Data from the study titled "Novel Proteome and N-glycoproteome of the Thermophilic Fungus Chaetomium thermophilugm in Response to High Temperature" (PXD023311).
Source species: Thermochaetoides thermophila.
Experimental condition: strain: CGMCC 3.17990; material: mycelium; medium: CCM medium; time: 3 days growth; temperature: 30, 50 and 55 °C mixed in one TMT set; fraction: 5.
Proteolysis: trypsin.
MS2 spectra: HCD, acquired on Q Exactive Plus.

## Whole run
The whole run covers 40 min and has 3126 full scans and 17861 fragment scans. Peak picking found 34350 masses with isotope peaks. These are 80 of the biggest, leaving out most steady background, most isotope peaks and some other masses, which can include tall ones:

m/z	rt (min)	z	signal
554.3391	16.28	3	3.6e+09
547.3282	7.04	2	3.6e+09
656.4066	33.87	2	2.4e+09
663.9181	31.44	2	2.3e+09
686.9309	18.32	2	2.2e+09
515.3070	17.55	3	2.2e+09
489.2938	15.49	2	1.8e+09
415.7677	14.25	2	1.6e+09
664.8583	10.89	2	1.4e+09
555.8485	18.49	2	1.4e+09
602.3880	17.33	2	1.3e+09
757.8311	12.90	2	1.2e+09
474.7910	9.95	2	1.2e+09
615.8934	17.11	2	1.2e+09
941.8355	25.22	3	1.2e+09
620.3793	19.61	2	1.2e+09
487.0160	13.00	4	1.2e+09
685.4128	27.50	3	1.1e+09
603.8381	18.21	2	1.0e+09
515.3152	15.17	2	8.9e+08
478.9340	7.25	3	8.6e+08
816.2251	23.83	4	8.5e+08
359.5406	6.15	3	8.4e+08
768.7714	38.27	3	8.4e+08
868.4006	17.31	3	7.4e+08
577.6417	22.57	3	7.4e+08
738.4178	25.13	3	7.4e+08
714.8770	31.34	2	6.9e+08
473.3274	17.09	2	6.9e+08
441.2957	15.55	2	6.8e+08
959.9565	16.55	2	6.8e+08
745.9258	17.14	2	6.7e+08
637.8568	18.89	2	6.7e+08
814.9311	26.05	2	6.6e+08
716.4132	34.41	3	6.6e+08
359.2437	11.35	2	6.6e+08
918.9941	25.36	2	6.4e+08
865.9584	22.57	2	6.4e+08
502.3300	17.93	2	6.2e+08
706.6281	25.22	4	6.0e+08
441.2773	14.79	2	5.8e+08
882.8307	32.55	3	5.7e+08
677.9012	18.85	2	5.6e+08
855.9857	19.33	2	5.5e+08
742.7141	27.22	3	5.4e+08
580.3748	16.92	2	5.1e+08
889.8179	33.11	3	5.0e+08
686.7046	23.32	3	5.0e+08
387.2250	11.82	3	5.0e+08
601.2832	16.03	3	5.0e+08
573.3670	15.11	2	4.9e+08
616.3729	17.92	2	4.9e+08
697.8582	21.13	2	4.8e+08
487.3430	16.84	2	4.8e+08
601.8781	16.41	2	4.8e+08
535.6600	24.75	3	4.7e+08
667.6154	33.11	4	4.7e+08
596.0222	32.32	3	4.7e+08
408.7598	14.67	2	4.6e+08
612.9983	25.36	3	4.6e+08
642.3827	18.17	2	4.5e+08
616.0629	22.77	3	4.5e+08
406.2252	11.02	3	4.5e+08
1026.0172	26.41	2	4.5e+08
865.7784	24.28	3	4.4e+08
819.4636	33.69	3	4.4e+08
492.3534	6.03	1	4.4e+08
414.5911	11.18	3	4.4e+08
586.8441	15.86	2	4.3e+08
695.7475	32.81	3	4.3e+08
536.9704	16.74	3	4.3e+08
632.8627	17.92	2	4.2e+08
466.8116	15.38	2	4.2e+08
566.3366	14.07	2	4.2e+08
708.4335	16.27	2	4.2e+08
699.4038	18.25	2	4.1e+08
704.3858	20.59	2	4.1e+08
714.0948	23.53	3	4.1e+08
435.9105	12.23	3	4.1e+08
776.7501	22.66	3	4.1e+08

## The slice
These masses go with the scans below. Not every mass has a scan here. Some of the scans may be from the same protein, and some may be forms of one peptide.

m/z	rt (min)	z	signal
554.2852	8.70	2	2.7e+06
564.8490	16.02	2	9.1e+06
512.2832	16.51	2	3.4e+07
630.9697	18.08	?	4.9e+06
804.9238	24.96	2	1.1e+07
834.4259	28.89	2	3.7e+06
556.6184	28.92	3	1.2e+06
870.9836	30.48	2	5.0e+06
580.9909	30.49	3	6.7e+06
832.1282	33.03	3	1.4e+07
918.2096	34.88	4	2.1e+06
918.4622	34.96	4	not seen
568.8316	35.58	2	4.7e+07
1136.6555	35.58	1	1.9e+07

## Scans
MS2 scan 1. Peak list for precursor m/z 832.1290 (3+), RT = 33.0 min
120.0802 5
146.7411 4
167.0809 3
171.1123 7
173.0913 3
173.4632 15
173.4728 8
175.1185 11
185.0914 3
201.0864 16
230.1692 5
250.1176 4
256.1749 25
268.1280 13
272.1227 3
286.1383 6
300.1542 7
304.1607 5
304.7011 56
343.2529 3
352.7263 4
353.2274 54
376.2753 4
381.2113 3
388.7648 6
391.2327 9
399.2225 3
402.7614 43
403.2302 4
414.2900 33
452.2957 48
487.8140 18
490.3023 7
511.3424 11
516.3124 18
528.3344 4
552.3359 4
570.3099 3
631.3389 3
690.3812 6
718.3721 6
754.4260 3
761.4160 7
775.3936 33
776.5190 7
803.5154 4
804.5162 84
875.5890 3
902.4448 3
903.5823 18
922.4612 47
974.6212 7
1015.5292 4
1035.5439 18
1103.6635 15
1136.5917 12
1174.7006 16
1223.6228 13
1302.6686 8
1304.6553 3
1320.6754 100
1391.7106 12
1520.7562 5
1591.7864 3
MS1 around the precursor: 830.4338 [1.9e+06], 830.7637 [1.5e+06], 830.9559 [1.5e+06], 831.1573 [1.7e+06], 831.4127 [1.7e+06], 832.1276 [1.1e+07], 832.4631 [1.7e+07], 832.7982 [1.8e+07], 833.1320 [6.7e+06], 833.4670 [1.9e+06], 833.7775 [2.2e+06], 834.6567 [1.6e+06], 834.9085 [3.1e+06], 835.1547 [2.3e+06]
Identified fragments:
ion	m/z
y1	175.1185
y2	304.1607
y3	403.2302
y4	516.3124
y5	631.3389
y6	718.3721
y7	775.3936
y8	922.4612
y9	1035.5439
y10	1136.5917
y11	1223.6228
y12	1320.6754
y13	1391.7106
y14	1520.7562
y15	1591.7864
b1	343.2529
b2	414.2900
b3	511.3424
b6	804.5162
b7	903.5823
b8	974.6212
b9	1103.6635
b10	1174.7006
y12-H2O	1302.6686
a6	776.5190
a7	875.5890
int(PS-H2O)	167.0809
int(VA)	171.1123
int(AE-CO)	173.0913
int(PS)	185.0914
int(AE)	201.0864
int(PST-H2O)	268.1280
int(AEA)	272.1227
int(PST)	286.1383
int(VAE)	300.1542
int(PPPV)	391.2327
int(VVAE)	399.2225
int(PPPVV)	490.3023
Imm-F	120.0802
whole tag	230.1692
Candidate peptides:
1. [TMT6plex]-LAPPPVVAEAPSTLFGSDLVER (confidence 0.99)

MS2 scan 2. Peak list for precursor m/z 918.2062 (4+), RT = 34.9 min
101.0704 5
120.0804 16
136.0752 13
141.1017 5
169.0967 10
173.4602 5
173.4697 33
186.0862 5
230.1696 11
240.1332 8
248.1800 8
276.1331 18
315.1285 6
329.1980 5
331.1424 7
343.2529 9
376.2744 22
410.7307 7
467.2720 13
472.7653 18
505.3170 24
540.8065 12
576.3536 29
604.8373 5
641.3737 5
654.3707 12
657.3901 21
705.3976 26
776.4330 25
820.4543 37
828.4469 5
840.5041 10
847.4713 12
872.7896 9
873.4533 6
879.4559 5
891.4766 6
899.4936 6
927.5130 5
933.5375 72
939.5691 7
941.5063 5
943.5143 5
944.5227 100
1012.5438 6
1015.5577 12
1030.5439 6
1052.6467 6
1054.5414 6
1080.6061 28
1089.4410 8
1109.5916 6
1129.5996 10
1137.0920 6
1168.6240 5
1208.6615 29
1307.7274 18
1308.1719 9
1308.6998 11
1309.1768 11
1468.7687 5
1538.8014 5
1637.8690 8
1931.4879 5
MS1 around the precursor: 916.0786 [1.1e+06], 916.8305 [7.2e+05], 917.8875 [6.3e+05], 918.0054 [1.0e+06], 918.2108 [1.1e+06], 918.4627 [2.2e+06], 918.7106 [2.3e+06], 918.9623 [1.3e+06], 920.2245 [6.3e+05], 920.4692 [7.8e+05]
Identified fragments:
ion	m/z
y1	376.2744
y2	505.3170
y3	576.3536
y4	705.3976
y5	776.4330
y6	847.4713
y7	944.5227
y7++	472.7653
y8	1015.5577
y9	1129.5996
b1	343.2529
b3	657.3901
b4	820.4543
b5	933.5375
b6	1080.6061
b7	1208.6615
b8	1307.7274
b10	1538.8014
b11	1637.8690
int(AP-CO)	141.1017
int(AP)	169.0967
int(GQ)	186.0862
int(APA)	240.1332
int(FQ)	276.1331
int(GQE)	315.1285
int(VC[Carbamidomethyl]A)	331.1424
Imm-Q	101.0704
Imm-F	120.0804
Imm-Y	136.0752
whole tag	230.1696
Candidate peptides:
1. [TMT6plex]-LWQYIFQVC[Carbamidomethyl]AVGQEQSSSAENAPAAEAEK[TMT6plex] (confidence 0.99)

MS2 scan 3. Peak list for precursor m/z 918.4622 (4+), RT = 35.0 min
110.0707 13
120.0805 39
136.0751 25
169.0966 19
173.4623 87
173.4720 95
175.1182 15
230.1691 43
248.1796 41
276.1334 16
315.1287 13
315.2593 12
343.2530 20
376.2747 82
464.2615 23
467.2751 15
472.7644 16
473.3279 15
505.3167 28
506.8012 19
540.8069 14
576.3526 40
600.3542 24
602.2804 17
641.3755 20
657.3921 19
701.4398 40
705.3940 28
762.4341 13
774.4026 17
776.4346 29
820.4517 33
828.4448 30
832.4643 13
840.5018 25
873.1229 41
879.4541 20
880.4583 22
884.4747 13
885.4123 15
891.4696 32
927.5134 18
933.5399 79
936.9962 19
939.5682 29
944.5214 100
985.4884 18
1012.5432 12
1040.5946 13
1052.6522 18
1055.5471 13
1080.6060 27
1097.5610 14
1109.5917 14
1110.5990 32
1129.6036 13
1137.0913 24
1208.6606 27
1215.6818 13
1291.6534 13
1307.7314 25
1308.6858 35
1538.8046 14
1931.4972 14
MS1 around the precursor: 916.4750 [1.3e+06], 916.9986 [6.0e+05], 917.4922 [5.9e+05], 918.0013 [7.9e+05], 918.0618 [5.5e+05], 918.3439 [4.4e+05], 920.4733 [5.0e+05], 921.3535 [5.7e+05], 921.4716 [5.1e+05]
Identified fragments:
ion	m/z
y1	376.2747
y2	505.3167
y3	576.3526
y4	705.3940
y5	776.4346
y7	944.5214
y7++	472.7644
y9	1129.6036
b1	343.2530
b3	657.3921
b4	820.4517
b5	933.5399
b6	1080.6060
b7	1208.6606
b8	1307.7314
b10	1538.8046
a1	315.2593
int(AP)	169.0966
int(FQ)	276.1334
int(GQE)	315.1287
Imm-F	120.0805
Imm-Y	136.0751
whole tag	230.1691
Candidate peptides:
1. [TMT6plex]-LWQYIFQVC[Carbamidomethyl]AVGQEQSSSAENAPAAEAEK[TMT6plex] via the M+1 peak (confidence 0.98)

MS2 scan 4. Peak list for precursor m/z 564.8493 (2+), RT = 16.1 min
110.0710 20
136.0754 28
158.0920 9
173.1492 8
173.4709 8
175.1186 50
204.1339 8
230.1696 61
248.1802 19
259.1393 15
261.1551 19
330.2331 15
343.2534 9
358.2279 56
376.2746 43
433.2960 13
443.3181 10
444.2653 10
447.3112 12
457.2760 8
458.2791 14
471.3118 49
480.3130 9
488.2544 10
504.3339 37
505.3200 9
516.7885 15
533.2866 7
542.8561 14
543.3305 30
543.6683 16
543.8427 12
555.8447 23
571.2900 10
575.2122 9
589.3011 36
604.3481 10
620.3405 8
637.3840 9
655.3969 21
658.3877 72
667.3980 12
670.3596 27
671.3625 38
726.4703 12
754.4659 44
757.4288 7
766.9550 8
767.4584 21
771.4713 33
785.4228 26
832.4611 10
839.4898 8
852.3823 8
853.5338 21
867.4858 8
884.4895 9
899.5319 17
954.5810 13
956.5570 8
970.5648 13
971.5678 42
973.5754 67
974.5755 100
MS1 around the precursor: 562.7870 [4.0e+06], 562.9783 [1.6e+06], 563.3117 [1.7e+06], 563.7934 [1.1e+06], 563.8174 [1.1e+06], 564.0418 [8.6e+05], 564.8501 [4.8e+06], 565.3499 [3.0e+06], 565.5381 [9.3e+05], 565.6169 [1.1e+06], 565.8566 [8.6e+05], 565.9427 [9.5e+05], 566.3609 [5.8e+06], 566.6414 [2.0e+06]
Identified fragments:
ion	m/z
y1	175.1186
y6	658.3877
y7	771.4713
b1	358.2279
b2	471.3118
b4	655.3969
b5	754.4659
b6	853.5338
b7	954.5810
y1-NH3	158.0920
y2-NH3	259.1393
y4-NH3	457.2760
b4-H2O	637.3840
a1	330.2331
a2	443.3181
a5	726.4703
parent-H2O++	555.8447
whole tag	230.1696
Candidate peptides:
1. [TMT6plex]-QIPSVVTR (confidence 0.85)

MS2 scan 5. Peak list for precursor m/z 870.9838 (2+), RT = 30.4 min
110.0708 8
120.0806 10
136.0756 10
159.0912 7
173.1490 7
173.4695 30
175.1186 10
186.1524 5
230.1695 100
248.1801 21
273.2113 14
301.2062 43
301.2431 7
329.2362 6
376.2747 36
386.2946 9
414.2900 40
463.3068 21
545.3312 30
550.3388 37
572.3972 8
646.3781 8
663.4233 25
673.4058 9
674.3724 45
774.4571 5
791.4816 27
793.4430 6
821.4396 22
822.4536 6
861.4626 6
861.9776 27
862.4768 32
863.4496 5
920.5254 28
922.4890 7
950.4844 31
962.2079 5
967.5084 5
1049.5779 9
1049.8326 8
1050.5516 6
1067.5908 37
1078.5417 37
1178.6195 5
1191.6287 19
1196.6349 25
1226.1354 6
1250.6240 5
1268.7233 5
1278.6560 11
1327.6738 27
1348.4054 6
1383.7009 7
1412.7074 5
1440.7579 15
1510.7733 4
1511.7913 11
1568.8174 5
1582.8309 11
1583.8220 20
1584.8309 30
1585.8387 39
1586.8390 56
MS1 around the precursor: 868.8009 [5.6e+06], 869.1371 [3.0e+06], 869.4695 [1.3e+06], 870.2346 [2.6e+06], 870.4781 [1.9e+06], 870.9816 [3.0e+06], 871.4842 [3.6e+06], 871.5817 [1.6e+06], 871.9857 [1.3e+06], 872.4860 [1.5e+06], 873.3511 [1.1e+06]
Identified fragments:
ion	m/z
y1	376.2747
y2	463.3068
y3	550.3388
y4	663.4233
y5	791.4816
y6	920.5254
y7	1067.5908
y8	1196.6349
y9	1327.6738
y10	1440.7579
b1	301.2062
b2	414.2900
b3	545.3312
b4	674.3724
b5	821.4396
b6	950.4844
b7	1078.5417
b8	1191.6287
b9	1278.6560
y5-NH3	774.4571
y7-H2O	1049.5779
y8-H2O	1178.6195
a1	273.2113
a2	386.2946
a4	646.3781
a5	793.4430
a6	922.4890
a7	1050.5516
parent-H2O++	861.9776
parent-NH3++	862.4768
Imm-F	120.0806
whole tag	230.1695
Candidate peptides:
1. [TMT6plex]-ALMEFEQLSSK[TMT6plex] (confidence 0.99)

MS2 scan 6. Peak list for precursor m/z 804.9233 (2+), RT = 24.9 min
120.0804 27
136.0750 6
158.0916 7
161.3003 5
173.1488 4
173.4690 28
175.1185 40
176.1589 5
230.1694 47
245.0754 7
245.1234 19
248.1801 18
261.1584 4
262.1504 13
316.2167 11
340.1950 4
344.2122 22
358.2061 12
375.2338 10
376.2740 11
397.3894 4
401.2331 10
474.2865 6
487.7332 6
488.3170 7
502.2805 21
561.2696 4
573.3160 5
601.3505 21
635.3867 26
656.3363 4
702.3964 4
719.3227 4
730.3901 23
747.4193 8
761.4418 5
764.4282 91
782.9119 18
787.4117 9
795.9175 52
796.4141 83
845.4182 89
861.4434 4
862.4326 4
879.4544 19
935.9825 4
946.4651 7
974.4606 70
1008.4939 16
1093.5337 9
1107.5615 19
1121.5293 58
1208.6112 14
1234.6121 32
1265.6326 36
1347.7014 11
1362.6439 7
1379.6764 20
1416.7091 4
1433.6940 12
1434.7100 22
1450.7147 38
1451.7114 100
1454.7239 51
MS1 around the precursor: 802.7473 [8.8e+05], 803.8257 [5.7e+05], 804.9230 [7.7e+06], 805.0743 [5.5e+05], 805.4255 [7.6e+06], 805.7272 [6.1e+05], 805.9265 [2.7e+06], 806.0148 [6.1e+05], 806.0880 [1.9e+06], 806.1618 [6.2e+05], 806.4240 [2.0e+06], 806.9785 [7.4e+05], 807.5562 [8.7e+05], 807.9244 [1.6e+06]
Identified fragments:
ion	m/z
y1	175.1185
y2	262.1504
y3	375.2338
y4	488.3170
y5	635.3867
y6	764.4282
y7	879.4544
y8	1008.4939
y9	1107.5615
y10	1208.6112
y11	1265.6326
b1	344.2122
b2	401.2331
b3	502.2805
b4	601.3505
b5	730.3901
b6	845.4182
b7	974.4606
b8	1121.5293
b9	1234.6121
b10	1347.7014
y1-NH3	158.0916
y2-NH3	245.1234
y3-NH3	358.2061
y7-H2O	861.4434
y7-NH3	862.4326
b11-H2O	1416.7091
a1	316.2167
a3	474.2865
a5	702.3964
a7	946.4651
a8	1093.5337
parent-H2O++	795.9175
parent-NH3++	796.4141
int(ED)	245.0754
int(FL)	261.1584
Imm-F	120.0804
whole tag	230.1694
Candidate peptides:
1. [TMT6plex]-NGTVEDEFLLSR (confidence 0.99)

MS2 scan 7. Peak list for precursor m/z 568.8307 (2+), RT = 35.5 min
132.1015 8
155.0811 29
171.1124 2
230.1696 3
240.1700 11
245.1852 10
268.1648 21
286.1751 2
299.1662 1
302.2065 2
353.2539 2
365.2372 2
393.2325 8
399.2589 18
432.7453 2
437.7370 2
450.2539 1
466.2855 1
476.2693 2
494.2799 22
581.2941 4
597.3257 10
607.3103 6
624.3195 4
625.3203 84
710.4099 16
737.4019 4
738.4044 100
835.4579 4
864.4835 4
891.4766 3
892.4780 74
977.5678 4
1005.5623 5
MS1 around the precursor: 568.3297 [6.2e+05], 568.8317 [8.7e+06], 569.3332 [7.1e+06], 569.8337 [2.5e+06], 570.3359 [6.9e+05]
Identified fragments:
ion	m/z
y1	132.1015
y2	245.1852
y3	302.2065
y4	399.2589
b1	393.2325
b2	494.2799
b3	625.3203
b4	738.4044
b5	835.4579
b6	892.4780
b7	1005.5623
b2-H2O	476.2693
b3-H2O	607.3103
a1	365.2372
a2	466.2855
a3	597.3257
a4	710.4099
a6	864.4835
a7	977.5678
int(PG)	155.0811
int(GL)	171.1124
int(LPG)	268.1648
whole tag	230.1696
Candidate peptides:
1. [TMT6plex]-YTMLPGLI (confidence 0.99)

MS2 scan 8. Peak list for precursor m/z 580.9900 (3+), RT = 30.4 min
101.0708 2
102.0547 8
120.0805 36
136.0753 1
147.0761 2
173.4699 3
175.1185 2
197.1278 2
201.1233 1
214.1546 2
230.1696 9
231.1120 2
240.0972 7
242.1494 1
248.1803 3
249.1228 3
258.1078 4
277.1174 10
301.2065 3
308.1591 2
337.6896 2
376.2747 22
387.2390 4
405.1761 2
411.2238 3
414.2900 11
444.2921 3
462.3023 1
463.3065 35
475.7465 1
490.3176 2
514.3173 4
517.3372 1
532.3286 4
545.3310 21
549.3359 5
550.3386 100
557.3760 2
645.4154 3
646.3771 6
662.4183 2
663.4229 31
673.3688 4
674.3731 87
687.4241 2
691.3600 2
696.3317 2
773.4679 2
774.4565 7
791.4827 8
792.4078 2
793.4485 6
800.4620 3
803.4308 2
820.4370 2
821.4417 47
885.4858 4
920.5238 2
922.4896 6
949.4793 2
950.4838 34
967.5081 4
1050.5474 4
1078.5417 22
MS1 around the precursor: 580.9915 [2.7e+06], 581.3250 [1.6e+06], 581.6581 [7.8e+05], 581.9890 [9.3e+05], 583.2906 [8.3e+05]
The same neutral mass as scan 5, at another charge and at about the same time. Shared peaks include that scan's b6, b7, y1, y2, y3, y4, y5 and y6.
Identified fragments:
ion	m/z
y1	376.2747
y2	463.3065
y3	550.3386
y4	663.4229
y5	791.4827
y6	920.5238
b1	301.2065
b2	414.2900
b3	545.3310
b4	674.3731
b5	821.4417
b6	950.4838
b7	1078.5417
y3-H2O	532.3286
y4-H2O	645.4154
y5-H2O	773.4679
y5-NH3	774.4565
y5-H2O++	387.2390
b5-H2O	803.4308
a3	517.3372
a4	646.3771
a5	793.4485
a6	922.4896
a7	1050.5474
int(LS)	201.1233
int(QL-CO)	214.1546
int(EQ-H2O)	240.0972
int(QL)	242.1494
int(EF-CO)	249.1228
int(EQ)	258.1078
int(EF)	277.1174
int(FEQ)	405.1761
Imm-Q	101.0708
Imm-E	102.0547
Imm-F	120.0805
whole tag	230.1696
Candidate peptides:
1. [TMT6plex]-ALMEFEQLSSK[TMT6plex] (confidence 0.99)

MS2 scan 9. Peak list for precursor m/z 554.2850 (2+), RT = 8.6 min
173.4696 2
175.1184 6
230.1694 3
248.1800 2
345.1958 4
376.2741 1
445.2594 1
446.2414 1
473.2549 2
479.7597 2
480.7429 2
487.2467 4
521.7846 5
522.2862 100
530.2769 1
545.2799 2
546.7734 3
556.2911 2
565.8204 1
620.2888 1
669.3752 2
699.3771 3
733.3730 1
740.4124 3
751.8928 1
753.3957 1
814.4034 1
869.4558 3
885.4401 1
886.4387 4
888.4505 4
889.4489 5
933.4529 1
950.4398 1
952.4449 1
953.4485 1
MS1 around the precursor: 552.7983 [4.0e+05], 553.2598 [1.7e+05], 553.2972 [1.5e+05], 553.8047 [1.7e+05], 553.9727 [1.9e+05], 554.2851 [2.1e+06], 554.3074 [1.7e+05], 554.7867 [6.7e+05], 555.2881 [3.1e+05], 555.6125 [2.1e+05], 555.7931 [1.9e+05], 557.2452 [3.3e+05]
Identified fragments:
ion	m/z
y1	175.1184
b1	345.1958
b2	473.2549
b3	620.2888
b4	733.3730
b6	933.4529
y6-CH4SO	699.3771
b3-CH4SO	556.2911
b4-CH4SO	669.3752
b5-CH4SO	740.4124
b6-CH4SO	869.4558
a2	445.2594
parent-CH4SO++	522.2862
parent-H2O++	545.2799
whole tag	230.1694
Candidate peptides:
1. [TMT6plex]-DQM[Oxidation]LAER (confidence 0.90)

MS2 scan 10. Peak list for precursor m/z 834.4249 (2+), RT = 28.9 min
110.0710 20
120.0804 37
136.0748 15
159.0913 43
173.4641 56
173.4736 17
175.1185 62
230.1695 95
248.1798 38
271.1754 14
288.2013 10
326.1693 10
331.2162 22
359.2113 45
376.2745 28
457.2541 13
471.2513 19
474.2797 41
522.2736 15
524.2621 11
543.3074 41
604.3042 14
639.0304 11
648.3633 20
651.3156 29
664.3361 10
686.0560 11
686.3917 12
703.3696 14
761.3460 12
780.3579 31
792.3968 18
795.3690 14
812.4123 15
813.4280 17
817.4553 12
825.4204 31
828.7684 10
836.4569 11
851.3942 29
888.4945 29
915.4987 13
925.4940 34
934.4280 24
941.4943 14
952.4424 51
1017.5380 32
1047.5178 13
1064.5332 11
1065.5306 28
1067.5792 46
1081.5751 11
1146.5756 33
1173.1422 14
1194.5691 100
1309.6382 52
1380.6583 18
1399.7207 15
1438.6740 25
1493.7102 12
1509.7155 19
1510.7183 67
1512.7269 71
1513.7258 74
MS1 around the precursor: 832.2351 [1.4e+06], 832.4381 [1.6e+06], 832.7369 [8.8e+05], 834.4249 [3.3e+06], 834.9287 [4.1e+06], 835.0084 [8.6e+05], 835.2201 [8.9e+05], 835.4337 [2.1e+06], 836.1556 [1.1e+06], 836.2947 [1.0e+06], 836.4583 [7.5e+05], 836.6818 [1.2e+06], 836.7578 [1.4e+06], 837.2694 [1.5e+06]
Identified fragments:
ion	m/z
y1	175.1185
y2	288.2013
y3	474.2797
y6	817.4553
y7	888.4945
y8	1017.5380
y9	1146.5756
y10	1309.6382
b1	359.2113
b2	522.2736
b3	651.3156
b4	780.3579
b5	851.3942
b6	952.4424
b7	1065.5306
b8	1194.5691
b9	1380.6583
y2-NH3	271.1754
y3-NH3	457.2541
b6-H2O	934.4280
b7-H2O	1047.5178
a1	331.2162
parent-H2O++	825.4204
Imm-Y	136.0748
Imm-W	159.0913
whole tag	230.1695
Candidate peptides:
1. [TMT6plex]-EYEEATLEWIR (confidence 0.99)

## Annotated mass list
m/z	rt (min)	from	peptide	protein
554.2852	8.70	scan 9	[TMT6plex]-DQM[Oxidation]LAER	Putative phosphatidylinositol transporter protein (G0S2K5)
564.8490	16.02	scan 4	[TMT6plex]-QIPSVVTR	GTPase-activating protein for-like protein (G0S5U0)
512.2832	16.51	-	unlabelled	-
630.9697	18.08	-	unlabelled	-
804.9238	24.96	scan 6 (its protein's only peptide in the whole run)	[TMT6plex]-NGTVEDEFLLSR	Guanine nucleotide exchange factor synembryn-like protein (G0SCZ0) (rests on one peptide)
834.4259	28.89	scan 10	[TMT6plex]-EYEEATLEWIR	Putative phosphatidylinositol transporter protein (G0S2K5)
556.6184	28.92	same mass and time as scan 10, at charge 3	[TMT6plex]-EYEEATLEWIR	Putative phosphatidylinositol transporter protein (G0S2K5)
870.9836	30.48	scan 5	[TMT6plex]-ALMEFEQLSSK[TMT6plex]	GTPase-activating protein for-like protein (G0S5U0)
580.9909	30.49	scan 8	[TMT6plex]-ALMEFEQLSSK[TMT6plex]	GTPase-activating protein for-like protein (G0S5U0)
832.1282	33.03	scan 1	[TMT6plex]-LAPPPVVAEAPSTLFGSDLVER	GTPase-activating protein for-like protein (G0S5U0)
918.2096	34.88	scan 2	[TMT6plex]-LWQYIFQVC[Carbamidomethyl]AVGQEQSSSAENAPAAEAEK[TMT6plex]	Putative phosphatidylinositol transporter protein (G0S2K5)
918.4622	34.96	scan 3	[TMT6plex]-LWQYIFQVC[Carbamidomethyl]AVGQEQSSSAENAPAAEAEK[TMT6plex] via the M+1 peak	Putative phosphatidylinositol transporter protein (G0S2K5)
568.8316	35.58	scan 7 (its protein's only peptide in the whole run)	[TMT6plex]-YTMLPGLI	very-long-chain enoyl-CoA reductase (G0RZ65) (rests on one peptide)
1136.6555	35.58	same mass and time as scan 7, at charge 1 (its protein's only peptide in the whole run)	[TMT6plex]-YTMLPGLI	very-long-chain enoyl-CoA reductase (G0RZ65) (rests on one peptide)

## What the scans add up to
- Scans 1, 4, 5 and 8: 3 peptides of GTPase-activating protein for-like protein (CTHT_0033600, G0S5U0, Chaetomium thermophilum). These scans cover residues 680-690, 871-892 and 899-906 of its 1077 residues.
- Scans 2, 3, 9 and 10: 3 peptides of Putative phosphatidylinositol transporter protein (CTHT_0017550, G0S2K5, Chaetomium thermophilum). These scans cover residues 24-52, 378-384 and 390-400 of its 494 residues.